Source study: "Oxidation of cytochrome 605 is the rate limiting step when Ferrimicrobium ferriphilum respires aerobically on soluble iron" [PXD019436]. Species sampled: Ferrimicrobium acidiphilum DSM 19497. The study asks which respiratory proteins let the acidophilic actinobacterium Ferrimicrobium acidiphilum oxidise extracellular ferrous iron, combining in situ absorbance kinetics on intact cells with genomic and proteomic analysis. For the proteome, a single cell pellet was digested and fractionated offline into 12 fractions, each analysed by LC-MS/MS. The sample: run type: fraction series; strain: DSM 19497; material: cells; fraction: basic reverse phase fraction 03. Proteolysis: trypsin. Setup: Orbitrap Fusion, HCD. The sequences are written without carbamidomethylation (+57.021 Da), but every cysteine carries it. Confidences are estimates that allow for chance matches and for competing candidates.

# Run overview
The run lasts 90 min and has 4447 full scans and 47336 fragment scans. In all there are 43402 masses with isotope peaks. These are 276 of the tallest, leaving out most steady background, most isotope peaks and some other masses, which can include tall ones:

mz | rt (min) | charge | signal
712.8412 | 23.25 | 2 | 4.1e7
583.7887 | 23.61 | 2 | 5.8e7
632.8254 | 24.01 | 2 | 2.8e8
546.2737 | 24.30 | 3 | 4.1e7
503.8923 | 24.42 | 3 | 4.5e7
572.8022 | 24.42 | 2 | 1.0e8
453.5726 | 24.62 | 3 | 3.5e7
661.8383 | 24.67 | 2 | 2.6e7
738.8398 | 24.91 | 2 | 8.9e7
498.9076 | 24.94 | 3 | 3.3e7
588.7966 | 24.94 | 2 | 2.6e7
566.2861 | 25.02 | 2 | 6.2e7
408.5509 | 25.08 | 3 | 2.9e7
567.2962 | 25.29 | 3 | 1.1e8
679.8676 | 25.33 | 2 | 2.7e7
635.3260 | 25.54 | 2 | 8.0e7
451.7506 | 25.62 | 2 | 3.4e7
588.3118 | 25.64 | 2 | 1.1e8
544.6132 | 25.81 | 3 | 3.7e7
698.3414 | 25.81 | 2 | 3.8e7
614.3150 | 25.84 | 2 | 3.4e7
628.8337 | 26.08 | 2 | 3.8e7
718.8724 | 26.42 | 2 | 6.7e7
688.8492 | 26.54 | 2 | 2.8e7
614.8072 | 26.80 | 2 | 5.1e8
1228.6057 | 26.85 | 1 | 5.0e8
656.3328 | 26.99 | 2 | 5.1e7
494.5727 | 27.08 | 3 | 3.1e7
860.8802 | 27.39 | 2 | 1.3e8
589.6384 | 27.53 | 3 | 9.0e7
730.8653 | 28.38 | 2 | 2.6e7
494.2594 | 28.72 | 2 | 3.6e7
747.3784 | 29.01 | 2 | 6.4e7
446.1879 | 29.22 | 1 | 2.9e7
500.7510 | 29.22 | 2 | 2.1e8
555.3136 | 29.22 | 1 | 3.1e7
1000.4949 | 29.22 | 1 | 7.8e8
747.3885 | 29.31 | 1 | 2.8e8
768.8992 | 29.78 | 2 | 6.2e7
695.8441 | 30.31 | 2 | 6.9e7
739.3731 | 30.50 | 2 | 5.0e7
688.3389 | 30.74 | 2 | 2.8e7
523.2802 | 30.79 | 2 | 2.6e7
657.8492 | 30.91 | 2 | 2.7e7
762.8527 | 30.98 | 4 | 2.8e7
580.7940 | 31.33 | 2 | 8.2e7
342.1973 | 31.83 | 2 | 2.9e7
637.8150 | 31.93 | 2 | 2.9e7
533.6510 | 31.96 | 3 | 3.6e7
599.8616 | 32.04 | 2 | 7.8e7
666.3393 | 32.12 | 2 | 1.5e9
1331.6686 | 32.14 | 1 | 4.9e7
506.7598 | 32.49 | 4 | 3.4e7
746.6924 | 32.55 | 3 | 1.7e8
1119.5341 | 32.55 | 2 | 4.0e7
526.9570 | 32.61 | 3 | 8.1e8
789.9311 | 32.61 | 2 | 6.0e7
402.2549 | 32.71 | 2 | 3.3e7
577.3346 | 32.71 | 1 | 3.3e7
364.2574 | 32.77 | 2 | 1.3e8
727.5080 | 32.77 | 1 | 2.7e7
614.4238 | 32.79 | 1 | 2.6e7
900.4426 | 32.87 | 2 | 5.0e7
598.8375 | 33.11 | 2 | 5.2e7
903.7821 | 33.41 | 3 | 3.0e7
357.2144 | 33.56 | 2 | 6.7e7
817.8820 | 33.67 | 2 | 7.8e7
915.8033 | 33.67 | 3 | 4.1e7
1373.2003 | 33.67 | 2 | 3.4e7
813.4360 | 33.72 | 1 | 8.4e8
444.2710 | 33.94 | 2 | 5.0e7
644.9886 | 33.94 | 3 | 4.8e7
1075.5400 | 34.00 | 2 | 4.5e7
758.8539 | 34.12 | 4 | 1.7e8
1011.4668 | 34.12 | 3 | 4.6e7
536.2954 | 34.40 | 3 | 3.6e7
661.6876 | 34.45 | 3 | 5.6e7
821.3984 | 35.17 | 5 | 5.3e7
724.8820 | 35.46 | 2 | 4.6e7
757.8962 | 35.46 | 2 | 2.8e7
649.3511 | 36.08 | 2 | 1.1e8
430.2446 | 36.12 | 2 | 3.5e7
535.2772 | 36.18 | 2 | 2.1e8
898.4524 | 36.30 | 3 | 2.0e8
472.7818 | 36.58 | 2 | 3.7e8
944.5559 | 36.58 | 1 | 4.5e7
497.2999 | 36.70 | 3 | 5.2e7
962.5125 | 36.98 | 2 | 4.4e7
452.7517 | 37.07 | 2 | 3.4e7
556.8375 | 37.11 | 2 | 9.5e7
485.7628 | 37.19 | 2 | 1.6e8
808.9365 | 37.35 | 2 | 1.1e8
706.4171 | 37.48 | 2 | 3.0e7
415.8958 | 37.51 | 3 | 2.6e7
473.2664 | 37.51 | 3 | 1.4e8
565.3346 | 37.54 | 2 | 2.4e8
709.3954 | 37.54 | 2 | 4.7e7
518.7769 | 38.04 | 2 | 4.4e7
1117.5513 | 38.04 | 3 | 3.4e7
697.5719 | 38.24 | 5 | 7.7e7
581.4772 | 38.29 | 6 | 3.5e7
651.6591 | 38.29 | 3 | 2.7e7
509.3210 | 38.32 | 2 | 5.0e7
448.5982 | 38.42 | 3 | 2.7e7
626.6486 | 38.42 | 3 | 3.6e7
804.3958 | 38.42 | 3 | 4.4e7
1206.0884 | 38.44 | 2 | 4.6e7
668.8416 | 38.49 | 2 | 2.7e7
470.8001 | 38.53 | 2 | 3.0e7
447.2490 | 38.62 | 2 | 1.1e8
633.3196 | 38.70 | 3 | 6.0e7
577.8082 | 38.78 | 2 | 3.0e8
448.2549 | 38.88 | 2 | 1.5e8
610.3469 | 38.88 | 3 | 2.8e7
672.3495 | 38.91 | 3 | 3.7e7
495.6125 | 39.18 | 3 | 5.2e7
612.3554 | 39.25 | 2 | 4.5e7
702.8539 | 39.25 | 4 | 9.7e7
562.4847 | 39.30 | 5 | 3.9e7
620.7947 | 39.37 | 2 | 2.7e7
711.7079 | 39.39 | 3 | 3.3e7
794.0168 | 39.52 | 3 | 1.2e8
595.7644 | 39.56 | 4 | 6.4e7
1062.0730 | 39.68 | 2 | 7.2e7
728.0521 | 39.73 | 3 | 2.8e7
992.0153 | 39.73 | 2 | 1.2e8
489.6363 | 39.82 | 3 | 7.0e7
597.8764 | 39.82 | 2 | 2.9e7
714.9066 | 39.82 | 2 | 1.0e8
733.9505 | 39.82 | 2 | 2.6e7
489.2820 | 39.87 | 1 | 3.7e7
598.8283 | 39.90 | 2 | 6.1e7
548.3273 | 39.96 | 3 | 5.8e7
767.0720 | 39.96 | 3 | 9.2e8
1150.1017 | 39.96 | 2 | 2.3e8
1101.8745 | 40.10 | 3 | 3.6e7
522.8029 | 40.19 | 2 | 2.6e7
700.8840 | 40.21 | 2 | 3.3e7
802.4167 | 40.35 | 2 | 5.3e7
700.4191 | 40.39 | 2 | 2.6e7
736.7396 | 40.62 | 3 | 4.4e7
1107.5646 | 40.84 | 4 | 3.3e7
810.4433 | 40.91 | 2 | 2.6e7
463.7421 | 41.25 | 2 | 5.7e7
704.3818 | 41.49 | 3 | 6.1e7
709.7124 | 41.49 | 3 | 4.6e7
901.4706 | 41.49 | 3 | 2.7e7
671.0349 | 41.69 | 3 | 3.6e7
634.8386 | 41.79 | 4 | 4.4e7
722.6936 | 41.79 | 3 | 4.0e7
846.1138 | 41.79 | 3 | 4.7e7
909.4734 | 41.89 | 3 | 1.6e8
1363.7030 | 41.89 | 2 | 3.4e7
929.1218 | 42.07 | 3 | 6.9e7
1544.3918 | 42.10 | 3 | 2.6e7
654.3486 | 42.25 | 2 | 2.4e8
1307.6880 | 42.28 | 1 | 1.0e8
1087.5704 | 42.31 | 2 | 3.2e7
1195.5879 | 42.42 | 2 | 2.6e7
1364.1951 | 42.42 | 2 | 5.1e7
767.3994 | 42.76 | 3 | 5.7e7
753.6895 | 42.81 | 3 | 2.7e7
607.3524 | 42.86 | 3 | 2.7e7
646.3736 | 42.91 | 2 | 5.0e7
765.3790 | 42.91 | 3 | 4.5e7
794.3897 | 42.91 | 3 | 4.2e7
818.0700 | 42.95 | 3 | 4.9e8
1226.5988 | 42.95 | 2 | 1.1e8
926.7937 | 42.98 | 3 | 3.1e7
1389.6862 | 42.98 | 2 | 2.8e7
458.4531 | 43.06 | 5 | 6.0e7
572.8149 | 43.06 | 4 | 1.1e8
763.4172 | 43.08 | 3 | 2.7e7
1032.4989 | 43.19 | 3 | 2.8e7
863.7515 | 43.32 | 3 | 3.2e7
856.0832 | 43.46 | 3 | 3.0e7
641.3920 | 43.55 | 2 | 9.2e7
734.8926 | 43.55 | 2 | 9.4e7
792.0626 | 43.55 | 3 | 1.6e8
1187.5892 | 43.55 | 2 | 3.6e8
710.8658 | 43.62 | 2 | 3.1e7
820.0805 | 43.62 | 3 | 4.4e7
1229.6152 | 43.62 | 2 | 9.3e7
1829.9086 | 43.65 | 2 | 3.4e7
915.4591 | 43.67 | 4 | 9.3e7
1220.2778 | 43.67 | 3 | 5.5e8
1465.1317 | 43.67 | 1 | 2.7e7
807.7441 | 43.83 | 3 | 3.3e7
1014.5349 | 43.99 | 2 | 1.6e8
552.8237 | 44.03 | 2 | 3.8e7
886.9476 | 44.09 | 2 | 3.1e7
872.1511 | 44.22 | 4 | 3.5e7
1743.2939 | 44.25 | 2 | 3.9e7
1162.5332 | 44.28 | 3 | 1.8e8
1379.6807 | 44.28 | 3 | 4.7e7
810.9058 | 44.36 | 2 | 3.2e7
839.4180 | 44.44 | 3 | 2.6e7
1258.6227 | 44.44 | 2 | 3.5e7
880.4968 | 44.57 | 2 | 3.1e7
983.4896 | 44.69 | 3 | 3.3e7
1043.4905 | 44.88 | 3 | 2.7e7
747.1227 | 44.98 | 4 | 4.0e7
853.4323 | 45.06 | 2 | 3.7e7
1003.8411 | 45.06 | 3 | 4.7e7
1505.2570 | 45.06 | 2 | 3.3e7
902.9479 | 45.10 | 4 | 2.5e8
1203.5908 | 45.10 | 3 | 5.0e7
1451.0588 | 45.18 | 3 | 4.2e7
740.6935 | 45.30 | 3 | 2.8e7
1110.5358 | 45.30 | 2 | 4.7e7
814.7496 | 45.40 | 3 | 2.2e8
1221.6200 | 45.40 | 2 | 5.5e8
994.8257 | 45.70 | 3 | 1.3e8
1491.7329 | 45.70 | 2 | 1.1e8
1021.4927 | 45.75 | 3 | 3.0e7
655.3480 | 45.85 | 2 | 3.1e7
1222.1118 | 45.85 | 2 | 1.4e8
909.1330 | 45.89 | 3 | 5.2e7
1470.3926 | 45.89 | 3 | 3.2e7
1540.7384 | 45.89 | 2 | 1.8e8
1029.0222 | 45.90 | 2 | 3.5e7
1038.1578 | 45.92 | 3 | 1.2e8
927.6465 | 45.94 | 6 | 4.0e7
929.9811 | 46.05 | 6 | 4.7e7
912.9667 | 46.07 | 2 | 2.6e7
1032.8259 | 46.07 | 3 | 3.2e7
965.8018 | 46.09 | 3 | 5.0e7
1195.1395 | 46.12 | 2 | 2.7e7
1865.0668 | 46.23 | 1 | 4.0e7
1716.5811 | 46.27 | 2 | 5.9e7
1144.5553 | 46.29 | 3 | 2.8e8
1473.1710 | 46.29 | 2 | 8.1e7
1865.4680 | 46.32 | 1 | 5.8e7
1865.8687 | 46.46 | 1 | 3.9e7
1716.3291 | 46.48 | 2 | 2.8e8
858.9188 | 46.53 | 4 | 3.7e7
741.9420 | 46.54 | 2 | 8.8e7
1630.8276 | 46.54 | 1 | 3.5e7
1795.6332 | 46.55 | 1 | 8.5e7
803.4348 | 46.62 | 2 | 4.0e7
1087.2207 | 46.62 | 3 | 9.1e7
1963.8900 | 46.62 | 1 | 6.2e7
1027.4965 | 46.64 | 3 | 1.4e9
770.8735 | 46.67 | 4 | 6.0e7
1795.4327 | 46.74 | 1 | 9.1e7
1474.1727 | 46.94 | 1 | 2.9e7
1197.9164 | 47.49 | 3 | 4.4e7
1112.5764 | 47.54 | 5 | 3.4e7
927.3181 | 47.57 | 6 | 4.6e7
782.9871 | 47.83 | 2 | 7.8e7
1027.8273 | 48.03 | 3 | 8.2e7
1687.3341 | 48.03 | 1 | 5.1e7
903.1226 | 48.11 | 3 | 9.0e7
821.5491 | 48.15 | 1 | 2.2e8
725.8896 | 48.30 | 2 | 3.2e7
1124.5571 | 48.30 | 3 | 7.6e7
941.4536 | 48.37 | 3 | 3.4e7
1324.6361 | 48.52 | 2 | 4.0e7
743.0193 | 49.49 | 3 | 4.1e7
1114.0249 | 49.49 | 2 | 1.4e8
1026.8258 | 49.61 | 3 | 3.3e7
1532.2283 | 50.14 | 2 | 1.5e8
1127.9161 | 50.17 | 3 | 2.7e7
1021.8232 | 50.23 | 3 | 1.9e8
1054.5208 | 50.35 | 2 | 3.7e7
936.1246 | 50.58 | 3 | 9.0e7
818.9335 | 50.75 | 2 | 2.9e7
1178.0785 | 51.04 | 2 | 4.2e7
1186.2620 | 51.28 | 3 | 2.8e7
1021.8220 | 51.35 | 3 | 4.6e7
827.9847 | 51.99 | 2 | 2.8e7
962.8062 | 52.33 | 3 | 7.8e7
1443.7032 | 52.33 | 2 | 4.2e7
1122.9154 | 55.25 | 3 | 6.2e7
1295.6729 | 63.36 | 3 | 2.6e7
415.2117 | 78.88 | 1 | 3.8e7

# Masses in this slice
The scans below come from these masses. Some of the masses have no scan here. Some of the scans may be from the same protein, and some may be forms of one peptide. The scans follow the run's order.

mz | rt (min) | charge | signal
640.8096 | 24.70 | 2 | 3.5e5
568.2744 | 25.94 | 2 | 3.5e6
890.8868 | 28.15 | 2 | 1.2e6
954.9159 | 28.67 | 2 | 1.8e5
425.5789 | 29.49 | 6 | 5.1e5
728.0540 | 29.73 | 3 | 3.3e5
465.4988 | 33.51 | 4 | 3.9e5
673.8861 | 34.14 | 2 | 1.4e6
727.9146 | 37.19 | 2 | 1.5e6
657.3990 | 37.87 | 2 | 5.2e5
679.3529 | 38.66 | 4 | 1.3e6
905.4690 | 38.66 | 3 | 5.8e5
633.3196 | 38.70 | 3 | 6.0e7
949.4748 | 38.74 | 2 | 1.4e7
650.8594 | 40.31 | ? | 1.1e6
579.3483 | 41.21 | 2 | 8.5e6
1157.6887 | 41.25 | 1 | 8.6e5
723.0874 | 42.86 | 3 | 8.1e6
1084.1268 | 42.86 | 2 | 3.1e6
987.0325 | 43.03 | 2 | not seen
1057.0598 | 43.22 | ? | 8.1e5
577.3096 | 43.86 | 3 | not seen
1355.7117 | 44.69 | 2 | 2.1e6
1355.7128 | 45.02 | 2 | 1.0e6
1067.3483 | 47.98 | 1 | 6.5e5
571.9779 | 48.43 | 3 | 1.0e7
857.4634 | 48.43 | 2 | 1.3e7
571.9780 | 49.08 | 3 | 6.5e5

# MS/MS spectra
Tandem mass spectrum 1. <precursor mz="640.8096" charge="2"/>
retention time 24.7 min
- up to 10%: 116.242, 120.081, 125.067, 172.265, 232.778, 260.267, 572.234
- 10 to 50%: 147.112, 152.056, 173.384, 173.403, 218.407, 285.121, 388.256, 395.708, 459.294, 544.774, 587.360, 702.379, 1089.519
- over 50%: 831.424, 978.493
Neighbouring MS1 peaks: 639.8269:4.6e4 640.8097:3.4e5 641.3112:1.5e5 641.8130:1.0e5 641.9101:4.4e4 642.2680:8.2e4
Assignment: SSQFEDQAGAIK (prob. 99%)
Source protein: Polyribonucleotide nucleotidyltransferase (pnp, A0A0D8FYI0)
Interpreted peaks: 978.493 = y9; 831.424 = y8; 544.774 = y10-H2O^2+; 702.379 = y7; 1089.519 = y10-NH3; 388.256 = y4; 285.121 = b3-H2O; 459.294 = y5; 147.112 = y1; 120.081 = imm F

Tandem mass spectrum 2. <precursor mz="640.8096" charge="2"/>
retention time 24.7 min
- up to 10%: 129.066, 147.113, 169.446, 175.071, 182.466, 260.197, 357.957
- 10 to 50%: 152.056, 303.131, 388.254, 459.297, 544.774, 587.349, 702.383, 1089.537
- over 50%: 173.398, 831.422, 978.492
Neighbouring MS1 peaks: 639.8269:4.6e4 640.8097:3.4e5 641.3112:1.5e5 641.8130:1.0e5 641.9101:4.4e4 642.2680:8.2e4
The same precursor as scan 1 and at about the same time. The peaks in common include scan 1's y1, y4, y5, y7, y8 and y9.
Assignment: SSQFEDQAGAIK (prob. 99%)
Source protein: Polyribonucleotide nucleotidyltransferase (pnp, A0A0D8FYI0)
Interpreted peaks: 978.492 = y9; 831.422 = y8; 702.383 = y7; 544.774 = y10-H2O^2+; 1089.537 = y10-NH3; 303.131 = b3; 459.297 = y5; 388.254 = y4; 587.349 = y6; 147.113 = y1; 260.197 = y2; 175.071 = b2; 129.066 = int. AG

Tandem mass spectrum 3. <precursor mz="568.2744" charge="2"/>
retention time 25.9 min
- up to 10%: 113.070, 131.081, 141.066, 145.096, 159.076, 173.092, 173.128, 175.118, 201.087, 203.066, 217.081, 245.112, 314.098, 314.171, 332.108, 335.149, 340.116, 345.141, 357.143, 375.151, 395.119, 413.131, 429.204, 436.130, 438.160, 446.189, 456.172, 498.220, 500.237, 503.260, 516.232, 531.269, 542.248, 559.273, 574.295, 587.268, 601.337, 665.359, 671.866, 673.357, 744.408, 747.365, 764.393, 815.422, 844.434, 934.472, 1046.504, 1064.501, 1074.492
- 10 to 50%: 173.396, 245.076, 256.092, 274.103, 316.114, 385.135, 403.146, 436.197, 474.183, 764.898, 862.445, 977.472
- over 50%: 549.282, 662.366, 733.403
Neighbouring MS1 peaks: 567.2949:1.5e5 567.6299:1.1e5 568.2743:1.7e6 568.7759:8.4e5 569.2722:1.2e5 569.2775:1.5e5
Assignment: ASDQ[Deamidated]AILTCR (prob. 99%)
Source protein: Polyribonucleotide nucleotidyltransferase (pnp, A0A0D8FYI0)
Interpreted peaks: 549.282 = y4; 662.366 = y5; 733.403 = y6; 436.197 = y3; 977.472 = y8; 862.445 = y7; 474.183 = b5; 403.146 = b4; 316.114 = int. DQ[Deamidated]A; 256.092 = b3-H2O; 245.076 = int. DQ[Deamidated]; 274.103 = b3; 385.135 = b4-H2O; 159.076 = b2; 335.149 = y2; 456.172 = b5-H2O; 587.268 = b6; 559.273 = p-H2O^2+; 375.151 = a4; 131.081 = a2; 332.108 = int. SDQ[Deamidated]; 203.066 = int. SD; 175.118 = y1; 446.189 = a5; 1064.501 = y9; 217.081 = int. DQ[Deamidated]-CO; 844.434 = y7-H2O; 201.087 = int. Q[Deamidated]A; 141.066 = b2-H2O; 531.269 = y4-H2O; 314.098 = int. SDQ[Deamidated]-H2O; 314.171 = int. Q[Deamidated]AI; 173.092 = int. Q[Deamidated]A-CO

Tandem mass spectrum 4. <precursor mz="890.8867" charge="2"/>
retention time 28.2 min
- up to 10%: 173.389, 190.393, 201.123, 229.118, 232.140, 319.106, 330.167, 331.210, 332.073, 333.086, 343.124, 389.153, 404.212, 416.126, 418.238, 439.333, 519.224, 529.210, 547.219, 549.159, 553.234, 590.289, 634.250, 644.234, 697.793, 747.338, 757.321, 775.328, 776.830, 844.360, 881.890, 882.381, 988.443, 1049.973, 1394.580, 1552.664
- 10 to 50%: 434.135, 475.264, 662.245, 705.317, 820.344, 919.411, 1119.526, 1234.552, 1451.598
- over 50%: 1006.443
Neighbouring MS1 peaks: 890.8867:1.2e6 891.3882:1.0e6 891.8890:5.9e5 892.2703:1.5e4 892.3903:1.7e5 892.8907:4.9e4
Assignment: LDTGCDISVDDDGSVGR (prob. 99%)
Source protein: Polyribonucleotide nucleotidyltransferase (pnp, A0A0D8FYI0)
Interpreted peaks: 1006.443 = y10; 820.344 = y8; 1234.552 = y12; 1119.526 = y11; 919.411 = y9; 662.245 = b6; 475.264 = y5; 705.317 = y7; 434.135 = int. DTGC; 1451.598 = y14; 1394.580 = y13; 547.219 = b5; 590.289 = y6; 775.328 = b7; 644.234 = b6-H2O; 229.118 = b2; 757.321 = b7-H2O; 519.224 = a5; 333.086 = int. GCD; 882.381 = p-NH3^2+; 232.140 = y2; 529.210 = b5-H2O; 747.338 = a7; 319.106 = int. TGC; 330.167 = b3; 1552.664 = y15; 776.830 = y15^2+; 697.793 = y13^2+; 418.238 = y4; 634.250 = a6; 201.123 = a2; 331.210 = y3

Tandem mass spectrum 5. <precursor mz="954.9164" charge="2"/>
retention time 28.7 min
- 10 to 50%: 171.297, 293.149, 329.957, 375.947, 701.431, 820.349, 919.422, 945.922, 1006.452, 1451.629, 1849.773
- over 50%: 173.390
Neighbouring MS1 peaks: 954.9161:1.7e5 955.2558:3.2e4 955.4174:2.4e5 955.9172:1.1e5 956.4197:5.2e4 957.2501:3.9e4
Relative to scan 4, the neutral mass is about 128.06 Da heavier. Shared peaks include that scan's y8, y9, y10 and y14.
Assignment: QLDTGCDISVDDDGSVGR (prob. 60%)
Source protein: Polyribonucleotide nucleotidyltransferase (pnp, A0A0D8FYI0), if the peptide is right
Interpreted peaks: 1006.452 = y10; 945.922 = p-H2O^2+; 820.349 = y8; 919.422 = y9; 1451.629 = y14

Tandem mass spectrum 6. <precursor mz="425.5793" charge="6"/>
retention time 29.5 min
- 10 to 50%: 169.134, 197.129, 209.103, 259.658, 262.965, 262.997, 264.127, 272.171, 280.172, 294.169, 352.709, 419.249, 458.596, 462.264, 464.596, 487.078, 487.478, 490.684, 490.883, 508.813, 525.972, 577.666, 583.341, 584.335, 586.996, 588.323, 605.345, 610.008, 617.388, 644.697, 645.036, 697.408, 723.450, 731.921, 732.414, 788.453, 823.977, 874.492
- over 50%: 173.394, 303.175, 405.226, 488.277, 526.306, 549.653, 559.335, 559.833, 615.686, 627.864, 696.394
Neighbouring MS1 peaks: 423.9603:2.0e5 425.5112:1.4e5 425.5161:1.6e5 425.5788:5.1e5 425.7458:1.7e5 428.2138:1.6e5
Assignment: VPVAHLSPTALAHHTHRPILQPR (prob. 99%)
Source protein: Bacterial membrane protein YfhO (FEAC_03120, A0A0D8FXK0)
Interpreted peaks: 627.864 = y10^2+; 615.686 = y16^3+; 488.277 = y12^3+; 549.653 = y14^3+; 559.833 = y9^2+ iso1; 526.306 = y13^3+ iso1; 559.335 = y9^2+; 696.394 = y11^2+; 405.226 = int. PVAH; 464.596 = y11^3+; 525.972 = y13^3+; 605.345 = int. PVAHLS; 645.036 = y17^3+ iso1; 788.453 = y13^2+; 583.341 = y15^3+; 272.171 = y2; 731.921 = y12^2+; 874.492 = y15^2+; 723.450 = y6; 644.697 = y17^3+; 823.977 = y14^2+; 352.709 = b7^2+; 508.813 = y8^2+; 209.103 = int. AH; 617.388 = b6; 197.129 = b2; 169.134 = a2; 294.169 = int. HR

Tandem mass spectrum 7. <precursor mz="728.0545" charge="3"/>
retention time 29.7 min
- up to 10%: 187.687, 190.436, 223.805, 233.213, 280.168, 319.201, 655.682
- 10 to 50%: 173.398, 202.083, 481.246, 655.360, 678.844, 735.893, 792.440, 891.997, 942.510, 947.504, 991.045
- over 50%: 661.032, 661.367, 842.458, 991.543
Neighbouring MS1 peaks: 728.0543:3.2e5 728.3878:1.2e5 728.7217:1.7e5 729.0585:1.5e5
Assignment: SNPTVTILSQHQATNGTLTAK (prob. 90%)
Source protein: Bacterial membrane protein YfhO (FEAC_03120, A0A0D8FXK0)
Interpreted peaks: 661.367 = y19^3+ iso1; 661.032 = y19^3+; 991.543 = y19^2+ iso1; 842.458 = y16^2+; 991.045 = y19^2+; 891.997 = y17^2+; 942.510 = y18^2+; 202.083 = b2; 678.844 = y13^2+; 481.246 = b5-H2O; 319.201 = y3

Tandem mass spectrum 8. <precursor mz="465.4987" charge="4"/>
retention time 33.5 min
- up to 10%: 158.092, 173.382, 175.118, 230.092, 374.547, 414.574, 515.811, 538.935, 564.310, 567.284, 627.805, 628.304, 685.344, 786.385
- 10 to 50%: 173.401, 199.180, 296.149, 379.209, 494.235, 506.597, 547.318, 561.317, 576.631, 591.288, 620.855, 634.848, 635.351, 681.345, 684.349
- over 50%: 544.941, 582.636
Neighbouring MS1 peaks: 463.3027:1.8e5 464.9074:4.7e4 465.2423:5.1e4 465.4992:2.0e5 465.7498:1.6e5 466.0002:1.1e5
Assignment: LIDRPLRPCFPDGFR (prob. 99%)
Source protein: Polyribonucleotide nucleotidyltransferase (pnp, A0A0D8FYI0)
Interpreted peaks: 582.636 = y14^3+; 544.941 = y13^3+; 379.209 = y3; 506.597 = y12^3+; 561.317 = b9^2+; 591.288 = y5; 635.351 = b10^2+ iso1; 681.345 = y11^2+; 634.848 = b10^2+; 199.180 = a2; 494.235 = y4; 296.149 = y5^2+; 374.547 = b9^3+; 175.118 = y1; 158.092 = y1-NH3

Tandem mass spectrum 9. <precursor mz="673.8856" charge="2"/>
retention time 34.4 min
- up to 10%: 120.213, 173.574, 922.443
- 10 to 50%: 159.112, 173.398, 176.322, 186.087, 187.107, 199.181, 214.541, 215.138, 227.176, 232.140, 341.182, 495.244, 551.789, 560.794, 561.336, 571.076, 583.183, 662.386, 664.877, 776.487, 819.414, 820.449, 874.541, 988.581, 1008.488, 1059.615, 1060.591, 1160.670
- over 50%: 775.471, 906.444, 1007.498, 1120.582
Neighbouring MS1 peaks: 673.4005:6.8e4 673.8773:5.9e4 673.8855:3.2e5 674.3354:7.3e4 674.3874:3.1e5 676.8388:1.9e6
Assignment: SVTANVLTSVTVR (prob. 99%)
Source protein: Bacterial membrane protein YfhO (FEAC_03120, A0A0D8FXK0)
Interpreted peaks: 775.471 = y7; 662.386 = y6; 988.581 = y9; 1160.670 = y11; 874.541 = y8; 1059.615 = y10; 561.336 = y5; 664.877 = p-H2O^2+; 159.112 = a2; 341.182 = b4-H2O; 187.107 = b2
Likely interfering peptide: LILTSGTMNAIGR, 2+, precursor 673.88. Ions: 227.176 = b2; 232.140 = y2; 819.414 = y8; 906.444 = y9; 1007.498 = y10; 1120.582 = y11

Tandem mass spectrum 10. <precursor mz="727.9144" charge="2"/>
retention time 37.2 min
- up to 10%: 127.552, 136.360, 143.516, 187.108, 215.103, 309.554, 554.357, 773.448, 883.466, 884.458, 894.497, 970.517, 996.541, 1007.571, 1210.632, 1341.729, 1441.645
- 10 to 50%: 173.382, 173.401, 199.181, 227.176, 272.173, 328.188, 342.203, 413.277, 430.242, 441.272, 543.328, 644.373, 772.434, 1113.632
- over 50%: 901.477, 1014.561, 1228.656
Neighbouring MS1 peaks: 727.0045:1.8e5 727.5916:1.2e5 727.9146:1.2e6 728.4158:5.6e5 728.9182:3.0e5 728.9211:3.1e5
Assignment: IIDVIEQTISAPR (prob. 99%)
Source protein: Polyribonucleotide nucleotidyltransferase (pnp, A0A0D8FYI0)
Interpreted peaks: 901.477 = y8; 1228.656 = y11; 1014.561 = y9; 342.203 = b3; 772.434 = y7; 441.272 = b4; 199.181 = a2; 1113.632 = y10; 644.373 = y6; 430.242 = y4; 227.176 = b2; 413.277 = a4; 272.173 = y2; 543.328 = y5; 328.188 = int. IDV; 554.357 = b5; 894.497 = b8-H2O; 187.108 = int. DV-CO; 996.541 = y9-H2O; 884.458 = y8-NH3; 1007.571 = b9-H2O; 883.466 = y8-H2O; 215.103 = int. DV

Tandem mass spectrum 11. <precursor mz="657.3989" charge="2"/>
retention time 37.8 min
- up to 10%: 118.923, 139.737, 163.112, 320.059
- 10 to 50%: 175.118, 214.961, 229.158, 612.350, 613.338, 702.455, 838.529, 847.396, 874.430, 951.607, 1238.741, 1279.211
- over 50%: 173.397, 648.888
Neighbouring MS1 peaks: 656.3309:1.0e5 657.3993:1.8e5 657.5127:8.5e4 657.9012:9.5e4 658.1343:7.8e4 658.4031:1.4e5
Assignment: RLNLDLLITSR (prob. 90%)
Source protein: Bacterial membrane protein YfhO (FEAC_03120, A0A0D8FXK0)
Interpreted peaks: 648.888 = p-NH3^2+; 702.455 = y6; 612.350 = b5; 951.607 = b8; 838.529 = b7; 175.118 = y1

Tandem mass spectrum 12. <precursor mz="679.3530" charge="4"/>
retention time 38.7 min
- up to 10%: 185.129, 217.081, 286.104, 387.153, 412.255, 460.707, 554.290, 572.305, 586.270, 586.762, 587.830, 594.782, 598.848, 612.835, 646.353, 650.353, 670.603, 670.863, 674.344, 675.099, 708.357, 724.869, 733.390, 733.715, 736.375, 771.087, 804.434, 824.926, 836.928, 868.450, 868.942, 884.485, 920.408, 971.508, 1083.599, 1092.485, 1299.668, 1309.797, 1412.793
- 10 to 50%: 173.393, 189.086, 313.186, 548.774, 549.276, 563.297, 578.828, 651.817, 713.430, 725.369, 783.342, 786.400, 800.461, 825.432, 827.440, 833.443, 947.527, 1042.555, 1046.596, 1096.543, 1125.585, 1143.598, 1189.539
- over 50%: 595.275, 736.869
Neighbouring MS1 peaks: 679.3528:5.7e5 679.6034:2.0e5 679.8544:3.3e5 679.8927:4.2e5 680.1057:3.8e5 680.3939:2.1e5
Assignment: DTSTIRPLSATVGLIPTAHGSGMFQ[Deamidated]R (prob. 90%)
Source protein: Polyribonucleotide nucleotidyltransferase (pnp, A0A0D8FYI0)
Interpreted peaks: 595.275 = y11^2+; 736.869 = y14^2+; 1189.539 = y11; 833.443 = y24^3+; 1143.598 = b11; 651.817 = y12^2+; 1125.585 = b11-H2O; 1042.555 = b10; 783.342 = y7; 189.086 = a2; 786.400 = y15^2+; 563.297 = b11-H2O^2+; 920.408 = y8; 217.081 = b2; 650.353 = b13^2+; 612.835 = b12-H2O^2+; 572.305 = b11^2+; 971.508 = b9; 836.928 = y16^2+; 708.357 = y13^2+; 586.270 = y11-H2O^2+; 1412.793 = b14; 586.762 = y11-NH3^2+; 460.707 = y8^2+; 1092.485 = y10; 884.485 = b8; 387.153 = b4-H2O; 674.344 = b6; 286.104 = b3-H2O; 675.099 = p-NH3^4+; 646.353 = a6

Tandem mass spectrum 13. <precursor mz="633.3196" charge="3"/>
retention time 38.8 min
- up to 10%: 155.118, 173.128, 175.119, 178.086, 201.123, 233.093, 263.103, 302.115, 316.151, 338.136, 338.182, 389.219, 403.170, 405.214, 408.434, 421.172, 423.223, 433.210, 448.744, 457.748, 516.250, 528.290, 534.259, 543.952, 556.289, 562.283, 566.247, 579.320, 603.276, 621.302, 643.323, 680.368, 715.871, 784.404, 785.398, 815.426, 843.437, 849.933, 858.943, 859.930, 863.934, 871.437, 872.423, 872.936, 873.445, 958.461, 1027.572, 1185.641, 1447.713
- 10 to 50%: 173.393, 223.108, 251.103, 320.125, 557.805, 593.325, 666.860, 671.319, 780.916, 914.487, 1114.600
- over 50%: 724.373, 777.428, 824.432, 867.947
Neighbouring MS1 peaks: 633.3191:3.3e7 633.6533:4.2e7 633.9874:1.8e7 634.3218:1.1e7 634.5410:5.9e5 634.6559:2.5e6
Assignment: YSSIDFASLHPTSGFLR (prob. 99%)
Source protein: Bacterial membrane protein YfhO (FEAC_03120, A0A0D8FXK0)
Interpreted peaks: 824.432 = y15^2+; 777.428 = y7; 724.373 = y13^2+; 867.947 = y16^2+; 914.487 = y8; 666.860 = y12^2+; 223.108 = a2; 780.916 = y14^2+; 251.103 = b2; 593.325 = y11^2+; 320.125 = b3-H2O; 1114.600 = y10; 557.805 = y10^2+; 457.748 = y8^2+; 1185.641 = y11; 815.426 = y15-H2O^2+; 173.128 = int. SI-CO; 233.093 = b2-H2O; 858.943 = y16-H2O^2+; 1027.572 = y9; 316.151 = int. SID; 389.219 = y7^2+; 338.136 = b3; 338.182 = int. SLH; 433.210 = b4-H2O; 175.119 = y1; 421.172 = int. DFAS; 566.247 = b5; 201.123 = int. SI; 263.103 = int. DF; 448.744 = y8-H2O^2+; 405.214 = int. SGFL

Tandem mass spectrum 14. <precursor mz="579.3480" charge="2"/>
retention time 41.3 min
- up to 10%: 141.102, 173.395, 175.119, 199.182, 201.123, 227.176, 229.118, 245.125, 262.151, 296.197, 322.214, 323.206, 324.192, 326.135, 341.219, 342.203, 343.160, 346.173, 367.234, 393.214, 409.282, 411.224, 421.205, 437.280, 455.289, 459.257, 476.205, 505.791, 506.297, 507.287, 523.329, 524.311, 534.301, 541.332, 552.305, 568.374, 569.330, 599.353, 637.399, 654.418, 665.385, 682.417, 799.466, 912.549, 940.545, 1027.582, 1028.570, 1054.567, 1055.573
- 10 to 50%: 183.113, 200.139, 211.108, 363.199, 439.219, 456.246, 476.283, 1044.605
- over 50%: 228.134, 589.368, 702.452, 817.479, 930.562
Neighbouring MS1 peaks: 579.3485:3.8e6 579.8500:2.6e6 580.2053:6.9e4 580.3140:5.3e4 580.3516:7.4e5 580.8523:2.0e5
Against scan 11, this peptide measures about 156.10 Da lighter. The peaks in common include scan 11's y1 and y6. Shifted by that mass: that scan's b5 to 456.246 (b4 here), b7 to 682.417 (b6 here).
Assignment: LNLDLLITSR (prob. 99%)
Source protein: Bacterial membrane protein YfhO (FEAC_03120, A0A0D8FXK0)
Interpreted peaks: 930.562 = y8; 817.479 = y7; 228.134 = b2; 589.368 = y5; 702.452 = y6; 476.283 = y4; 1044.605 = y9; 363.199 = y3; 211.108 = b2-NH3; 439.219 = b4-NH3; 200.139 = a2; 456.246 = b4; 552.305 = b5-NH3; 342.203 = int. LDL; 341.219 = b3; 343.160 = int. NLD; 569.330 = b5; 262.151 = y2; 1027.582 = y9-NH3; 175.119 = y1; 682.417 = b6; 227.176 = int. LL; 324.192 = b3-NH3; 229.118 = int. LD; 665.385 = b6-NH3; 455.289 = int. LDLL; 346.173 = y3-NH3; 912.549 = y8-H2O; 541.332 = a5; 199.182 = int. LL-CO; 799.466 = y7-H2O; 245.125 = y2-NH3; 201.123 = int. LD-CO; 654.418 = a6; 459.257 = y4-NH3; 323.206 = b3-H2O

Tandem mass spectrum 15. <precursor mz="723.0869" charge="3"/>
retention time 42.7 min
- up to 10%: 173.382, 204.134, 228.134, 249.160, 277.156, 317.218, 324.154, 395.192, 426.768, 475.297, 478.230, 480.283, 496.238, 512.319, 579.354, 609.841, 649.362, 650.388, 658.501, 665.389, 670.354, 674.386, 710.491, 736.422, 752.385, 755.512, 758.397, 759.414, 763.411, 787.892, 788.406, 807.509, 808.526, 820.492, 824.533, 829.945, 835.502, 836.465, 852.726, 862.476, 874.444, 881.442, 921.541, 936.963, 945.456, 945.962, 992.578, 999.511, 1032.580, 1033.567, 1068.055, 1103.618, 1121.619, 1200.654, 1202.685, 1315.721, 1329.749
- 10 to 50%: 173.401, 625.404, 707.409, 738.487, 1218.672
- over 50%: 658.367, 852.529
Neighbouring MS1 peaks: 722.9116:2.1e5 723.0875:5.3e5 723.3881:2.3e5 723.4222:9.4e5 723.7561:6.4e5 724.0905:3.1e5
Assignment: RIELILNPPEATLGAVYLGK (prob. 99%)
Source protein: Polyribonucleotide nucleotidyltransferase (pnp, A0A0D8FYI0)
Interpreted peaks: 852.529 = b7; 658.367 = y13^2+; 1218.672 = y12; 738.487 = b6; 625.404 = b5; 707.409 = y7; 1315.721 = y13; 820.492 = y8; 921.541 = y9; 992.578 = y10; 1121.619 = y11; 824.533 = a7; 609.841 = y12^2+; 512.319 = b4; 763.411 = y15-NH3^2+; 835.502 = b7-NH3; 649.362 = y13-H2O^2+; 480.283 = y4; 228.134 = int. LN; 324.154 = int. PPE; 204.134 = y2; 249.160 = int. YL-CO; 650.388 = y6; 317.218 = y3; 395.192 = int. PPEA; 426.768 = b7^2+; 1200.654 = y12-H2O; 1103.618 = y11-H2O; 277.156 = int. YL; 1329.749 = b12-H2O; 475.297 = b8^2+; 710.491 = a6; 674.386 = b12^2+; 579.354 = y5; 496.238 = int. PPEAT

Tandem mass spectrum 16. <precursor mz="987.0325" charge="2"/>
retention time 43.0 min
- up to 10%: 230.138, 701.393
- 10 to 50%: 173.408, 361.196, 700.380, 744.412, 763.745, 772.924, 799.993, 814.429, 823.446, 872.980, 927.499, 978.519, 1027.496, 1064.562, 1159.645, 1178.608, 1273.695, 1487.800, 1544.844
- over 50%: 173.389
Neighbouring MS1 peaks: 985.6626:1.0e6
Assignment: LDVTGPLVNHLNPLQ[Deamidated]WR (prob. 95%)
Source protein: Bacterial membrane protein YfhO (FEAC_03120, A0A0D8FXK0)
Interpreted peaks: 872.980 = y15^2+; 1178.608 = y9; 978.519 = p-NH3^2+; 823.446 = y14^2+; 772.924 = y13^2+; 744.412 = y12^2+; 1544.844 = y13; 700.380 = y5; 814.429 = y6; 1064.562 = y8; 1273.695 = b12; 1487.800 = y12; 927.499 = y7; 361.196 = y2; 1159.645 = b11

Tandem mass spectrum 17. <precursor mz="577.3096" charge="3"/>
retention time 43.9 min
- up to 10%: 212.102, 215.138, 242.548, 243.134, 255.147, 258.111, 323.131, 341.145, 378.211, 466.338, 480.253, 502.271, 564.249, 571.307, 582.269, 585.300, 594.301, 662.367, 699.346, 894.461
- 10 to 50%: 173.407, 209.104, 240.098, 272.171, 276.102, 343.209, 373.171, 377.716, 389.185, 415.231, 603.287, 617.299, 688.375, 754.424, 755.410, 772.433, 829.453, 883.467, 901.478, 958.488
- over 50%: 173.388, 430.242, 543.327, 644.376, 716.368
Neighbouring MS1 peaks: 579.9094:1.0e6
Against scan 10, this peptide measures about 275.09 Da heavier. Shared peaks include scan 10's y2, y4, y5, y6, y7 and y8. Moved by the same mass: scan 10's b2 to 502.271 (b4 here), b3 to 617.299 (b5 here), b4 to 716.368 (b6 here), b5 to 829.453 (b7 here).
Assignment: M[Oxidation]QIIDVIEQTISAPR (prob. 99%)
Source protein: Polyribonucleotide nucleotidyltransferase (pnp, A0A0D8FYI0)
Interpreted peaks: 430.242 = y4; 716.368 = b6; 644.376 = y6; 543.327 = y5; 772.433 = y7; 829.453 = b7; 901.478 = y8; 617.299 = b5; 389.185 = b3; 883.467 = y8-H2O; 343.209 = y3; 276.102 = b2; 755.410 = y7-NH3; 688.375 = a6; 958.488 = b8; 240.098 = int. EQ-H2O; 377.716 = y7-H2O^2+; 754.424 = y7-H2O; 272.171 = y2; 502.271 = b4; 699.346 = b6-NH3; 571.307 = p-H2O^3+; 662.367 = y12-H2O^2+; 243.134 = int. IE; 212.102 = b2-CH4SO; 255.147 = y2-NH3; 258.111 = int. EQ; 215.138 = int. TI; 378.211 = y7-NH3^2+

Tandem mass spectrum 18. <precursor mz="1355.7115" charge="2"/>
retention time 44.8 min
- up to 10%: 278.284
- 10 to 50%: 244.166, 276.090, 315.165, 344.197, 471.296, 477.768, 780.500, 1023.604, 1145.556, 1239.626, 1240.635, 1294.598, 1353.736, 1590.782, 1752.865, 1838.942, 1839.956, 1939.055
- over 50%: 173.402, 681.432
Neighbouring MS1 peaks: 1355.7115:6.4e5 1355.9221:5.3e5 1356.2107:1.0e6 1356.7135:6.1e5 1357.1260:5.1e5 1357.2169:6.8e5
Assignment: TLAGSPFVVSNANVNTN[Deamidated]GWVPINLPK (prob. 80%) / TLAGSPFVVSNANVN[Deamidated]TNGWVPINLPK (prob. 5%)
Source protein: Bacterial membrane protein YfhO (FEAC_03120, A0A0D8FXK0)
Interpreted peaks, taking the likeliest candidate: 681.432 = y6; 1839.956 = y17 iso1; 1023.604 = y9; 1353.736 = y12; 1838.942 = y17; 780.500 = y7; 344.197 = int. PFV; 1240.635 = b13-H2O; 315.165 = int. VNT; 244.166 = y2; 471.296 = y4

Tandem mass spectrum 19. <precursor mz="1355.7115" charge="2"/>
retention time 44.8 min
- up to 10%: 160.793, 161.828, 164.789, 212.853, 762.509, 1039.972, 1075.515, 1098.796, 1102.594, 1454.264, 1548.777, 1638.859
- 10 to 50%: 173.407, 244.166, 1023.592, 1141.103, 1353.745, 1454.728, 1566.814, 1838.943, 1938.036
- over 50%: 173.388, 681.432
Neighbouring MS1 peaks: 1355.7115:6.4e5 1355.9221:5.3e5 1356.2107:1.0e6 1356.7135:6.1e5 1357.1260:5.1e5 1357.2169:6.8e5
Assignment: TLAGSPFVVSNANVNTN[Deamidated]GWVPINLPK (prob. 75%) / TLAGSPFVVSNANVN[Deamidated]TNGWVPINLPK (prob. 10%) / TLAGSPFVVSNAN[Deamidated]VNTNGWVPINLPK (prob. 5%)
These differ only in where the modification sits.
Source protein: Bacterial membrane protein YfhO (FEAC_03120, A0A0D8FXK0)
Interpreted peaks, taking the likeliest candidate: 681.432 = y6; 1838.943 = y17; 1454.728 = b15-NH3; 1566.814 = y14; 244.166 = y2; 1023.592 = y9; 1938.036 = y18; 1141.103 = y21^2+

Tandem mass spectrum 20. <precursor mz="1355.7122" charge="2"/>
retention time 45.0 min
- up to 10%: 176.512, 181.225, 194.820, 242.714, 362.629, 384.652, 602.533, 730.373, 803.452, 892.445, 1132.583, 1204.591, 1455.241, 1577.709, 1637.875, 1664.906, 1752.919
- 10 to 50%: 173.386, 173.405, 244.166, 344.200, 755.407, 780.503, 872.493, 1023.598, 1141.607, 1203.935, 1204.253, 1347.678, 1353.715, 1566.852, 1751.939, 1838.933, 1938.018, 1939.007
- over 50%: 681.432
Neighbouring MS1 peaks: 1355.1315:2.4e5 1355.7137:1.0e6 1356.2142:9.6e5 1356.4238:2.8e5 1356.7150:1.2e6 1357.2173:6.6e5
Assignment: TLAGSPFVVSNANVNTN[Deamidated]GWVPINLPK (prob. 80%) / TLAGSPFVVSNANVN[Deamidated]TNGWVPINLPK (prob. 5%)
These differ only in where the modification sits.
Source protein: Bacterial membrane protein YfhO (FEAC_03120, A0A0D8FXK0)
Interpreted peaks, taking the likeliest candidate: 681.432 = y6; 1838.933 = y17; 1939.007 = y18 iso1; 1353.715 = y12; 1023.598 = y9; 1938.018 = y18; 780.503 = y7; 755.407 = b8-H2O; 1566.852 = y14; 872.493 = b9; 344.200 = int. PFV; 1751.939 = y16; 244.166 = y2; 1132.583 = y21-NH3^2+; 1637.875 = y15

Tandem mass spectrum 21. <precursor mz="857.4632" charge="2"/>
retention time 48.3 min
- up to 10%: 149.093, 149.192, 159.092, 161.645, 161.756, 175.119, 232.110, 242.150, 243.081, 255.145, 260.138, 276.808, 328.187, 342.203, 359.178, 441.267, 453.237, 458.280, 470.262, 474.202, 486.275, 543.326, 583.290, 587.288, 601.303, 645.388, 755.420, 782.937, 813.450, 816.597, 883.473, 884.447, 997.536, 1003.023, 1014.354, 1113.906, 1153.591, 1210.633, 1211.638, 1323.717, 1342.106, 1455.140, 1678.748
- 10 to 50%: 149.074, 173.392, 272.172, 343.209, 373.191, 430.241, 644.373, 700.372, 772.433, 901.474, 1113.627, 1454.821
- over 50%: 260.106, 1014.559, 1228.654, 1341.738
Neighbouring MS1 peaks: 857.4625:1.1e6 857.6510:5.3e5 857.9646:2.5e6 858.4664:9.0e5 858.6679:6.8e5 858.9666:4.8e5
Against scan 17, the neutral mass is about 16.00 Da lighter. Recurring here: scan 17's y2, y3, y4, y5, y6, y7 and y8. Shifted by that mass: that scan's b2 to 260.106, b3 to 373.191, b4 to 486.275, b5 to 601.303, b6 to 700.372.
Assignment: MQIIDVIEQTISAPR (prob. 99%)
Source protein: Polyribonucleotide nucleotidyltransferase (pnp, A0A0D8FYI0)
Interpreted peaks: 1228.654 = y11; 1341.738 = y12; 1014.559 = y9; 260.106 = b2; 1454.821 = y13; 901.474 = y8; 373.191 = b3; 1113.627 = y10; 772.433 = y7; 430.241 = y4; 272.172 = y2; 644.373 = y6; 343.209 = y3; 700.372 = b6; 601.303 = b5; 543.326 = y5; 243.081 = b2-NH3; 486.275 = b4; 342.203 = int. IID; 1211.638 = y11-NH3; 1153.591 = b10-H2O; 583.290 = b5-H2O; 813.450 = b7; 242.150 = int. QI; 458.280 = a4; 997.536 = y9-NH3; 1323.717 = y12-H2O; 470.262 = int. QIID; 328.187 = int. IDV; 255.145 = y2-NH3; 1210.633 = y11-H2O; 232.110 = a2; 884.447 = y8-NH3; 782.937 = y14-H2O^2+; 175.119 = y1

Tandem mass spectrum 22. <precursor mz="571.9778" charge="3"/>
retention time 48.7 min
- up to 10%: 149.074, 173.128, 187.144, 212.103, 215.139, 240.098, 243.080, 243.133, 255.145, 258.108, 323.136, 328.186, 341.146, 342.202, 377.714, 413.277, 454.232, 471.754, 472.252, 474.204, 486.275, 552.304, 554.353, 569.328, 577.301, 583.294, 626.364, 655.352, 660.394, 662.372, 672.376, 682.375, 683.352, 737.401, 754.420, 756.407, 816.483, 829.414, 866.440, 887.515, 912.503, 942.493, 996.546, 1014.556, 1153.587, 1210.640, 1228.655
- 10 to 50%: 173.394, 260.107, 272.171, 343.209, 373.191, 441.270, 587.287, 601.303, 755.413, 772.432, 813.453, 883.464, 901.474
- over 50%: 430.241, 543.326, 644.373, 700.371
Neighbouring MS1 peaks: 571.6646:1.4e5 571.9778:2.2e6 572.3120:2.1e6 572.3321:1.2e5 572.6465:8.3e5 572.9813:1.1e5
The same neutral mass as scan 21, in a different charge state and at about the same time. Recurring here: scan 21's y3, y4, y5, y6, y7, y8, y9 and y11.
Assignment: MQIIDVIEQTISAPR (prob. 99%)
Source protein: Polyribonucleotide nucleotidyltransferase (pnp, A0A0D8FYI0)
Interpreted peaks: 430.241 = y4; 644.373 = y6; 543.326 = y5; 700.371 = b6; 772.432 = y7; 260.107 = b2; 901.474 = y8; 813.453 = b7; 883.464 = y8-H2O; 343.209 = y3; 373.191 = b3; 601.303 = b5; 272.171 = y2; 441.270 = int. IIDV; 754.420 = y7-H2O; 342.202 = int. IID; 240.098 = int. EQ-H2O; 942.493 = b8; 996.546 = y9-H2O; 328.186 = int. IDV; 377.714 = y7-H2O^2+; 672.376 = a6; 255.145 = y2-NH3; 1153.587 = b10-H2O; 243.080 = b2-NH3; 1210.640 = y11-H2O; 187.144 = int. TI-CO; 258.108 = int. EQ; 1014.556 = y9; 486.275 = b4; 243.133 = int. IE; 626.364 = y6-H2O; 583.294 = b5-H2O; 215.139 = int. TI; 1228.655 = y11; 662.372 = y12-H2O^2+

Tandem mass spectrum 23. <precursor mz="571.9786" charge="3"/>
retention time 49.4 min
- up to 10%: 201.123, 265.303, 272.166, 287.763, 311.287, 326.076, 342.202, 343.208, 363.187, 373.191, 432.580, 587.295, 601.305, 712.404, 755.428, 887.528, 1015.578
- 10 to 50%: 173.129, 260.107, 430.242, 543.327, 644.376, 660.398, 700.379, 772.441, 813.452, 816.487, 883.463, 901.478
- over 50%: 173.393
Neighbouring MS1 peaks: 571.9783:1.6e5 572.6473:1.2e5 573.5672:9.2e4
Same neutral mass as scan 21, at another charge. Shared peaks include that scan's b6, b7, y3, y4, y5, y6, y7 and y8.
Assignment: MQIIDVIEQTISAPR (prob. 99%)
Source protein: Polyribonucleotide nucleotidyltransferase (pnp, A0A0D8FYI0)
Interpreted peaks: 430.242 = y4; 543.327 = y5; 644.376 = y6; 883.463 = y8-H2O; 772.441 = y7; 901.478 = y8; 700.379 = b6; 260.107 = b2; 813.452 = b7; 343.208 = y3; 601.305 = b5; 373.191 = b3; 342.202 = int. IID
Likely interfering peptide: SIALAELGAAGVALLSEK, 3+, precursor 571.66. Ions: 201.123 = b2; 363.187 = y3; 660.398 = y6; 755.428 = b8; 816.487 = y8; 887.528 = y9; 1015.578 = y11

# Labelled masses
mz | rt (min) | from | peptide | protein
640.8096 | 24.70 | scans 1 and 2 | SSQFEDQAGAIK | pnp
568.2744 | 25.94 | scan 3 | ASDQ[Deamidated]AILTCR | pnp
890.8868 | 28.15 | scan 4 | LDTGCDISVDDDGSVGR | pnp
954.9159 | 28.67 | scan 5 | QLDTGCDISVDDDGSVGR (uncertain) | pnp, if the peptide is right
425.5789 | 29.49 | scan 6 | VPVAHLSPTALAHHTHRPILQPR | Bacterial membrane protein YfhO (A0A0D8FXK0)
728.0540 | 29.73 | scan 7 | SNPTVTILSQHQATNGTLTAK | Bacterial membrane protein YfhO (A0A0D8FXK0)
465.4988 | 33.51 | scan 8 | LIDRPLRPCFPDGFR | pnp
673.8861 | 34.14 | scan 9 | SVTANVLTSVTVR | Bacterial membrane protein YfhO (A0A0D8FXK0)
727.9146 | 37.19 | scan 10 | IIDVIEQTISAPR | pnp
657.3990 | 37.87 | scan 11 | RLNLDLLITSR | Bacterial membrane protein YfhO (A0A0D8FXK0)
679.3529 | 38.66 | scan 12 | DTSTIRPLSATVGLIPTAHGSGMFQ[Deamidated]R | pnp
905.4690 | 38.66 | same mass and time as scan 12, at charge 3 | DTSTIRPLSATVGLIPTAHGSGMFQ[Deamidated]R | pnp
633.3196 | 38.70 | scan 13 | YSSIDFASLHPTSGFLR | Bacterial membrane protein YfhO (A0A0D8FXK0)
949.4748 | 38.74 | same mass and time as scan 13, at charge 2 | YSSIDFASLHPTSGFLR | Bacterial membrane protein YfhO (A0A0D8FXK0)
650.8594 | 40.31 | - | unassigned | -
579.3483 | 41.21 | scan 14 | LNLDLLITSR | Bacterial membrane protein YfhO (A0A0D8FXK0)
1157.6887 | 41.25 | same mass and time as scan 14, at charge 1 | LNLDLLITSR | Bacterial membrane protein YfhO (A0A0D8FXK0)
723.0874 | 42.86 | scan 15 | RIELILNPPEATLGAVYLGK | pnp
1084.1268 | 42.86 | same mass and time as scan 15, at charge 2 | RIELILNPPEATLGAVYLGK | pnp
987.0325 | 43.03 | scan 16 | LDVTGPLVNHLNPLQ[Deamidated]WR | Bacterial membrane protein YfhO (A0A0D8FXK0)
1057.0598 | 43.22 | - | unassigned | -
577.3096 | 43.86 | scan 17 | M[Oxidation]QIIDVIEQTISAPR | pnp
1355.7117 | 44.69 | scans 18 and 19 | TLAGSPFVVSNANVNTN[Deamidated]GWVPINLPK (uncertain) | Bacterial membrane protein YfhO (A0A0D8FXK0)
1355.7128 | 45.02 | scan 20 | TLAGSPFVVSNANVNTN[Deamidated]GWVPINLPK (site uncertain) | Bacterial membrane protein YfhO (A0A0D8FXK0)
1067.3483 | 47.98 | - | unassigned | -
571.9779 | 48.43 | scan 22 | MQIIDVIEQTISAPR | pnp
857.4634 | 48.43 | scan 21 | MQIIDVIEQTISAPR | pnp
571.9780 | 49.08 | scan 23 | MQIIDVIEQTISAPR | pnp

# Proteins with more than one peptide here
- Scans 1, 2, 3, 4, 8, 10, 12, 15, 17, 21, 22 and 23: 8 peptides of Polyribonucleotide nucleotidyltransferase (pnp, A0A0D8FYI0). These scans cover residues 85-109, 304-315, 341-366, 552-566, 602-618 and 635-654 of its 768 residues. Scan 5 may belong here too.
- Scans 6, 7, 9, 11, 13, 14, 16, 18, 19 and 20: 8 peptides of Bacterial membrane protein YfhO (FEAC_03120, A0A0D8FXK0). These scans cover residues 598-608, 613-635, 668-706, 728-744 and 750-787 of its 874 residues.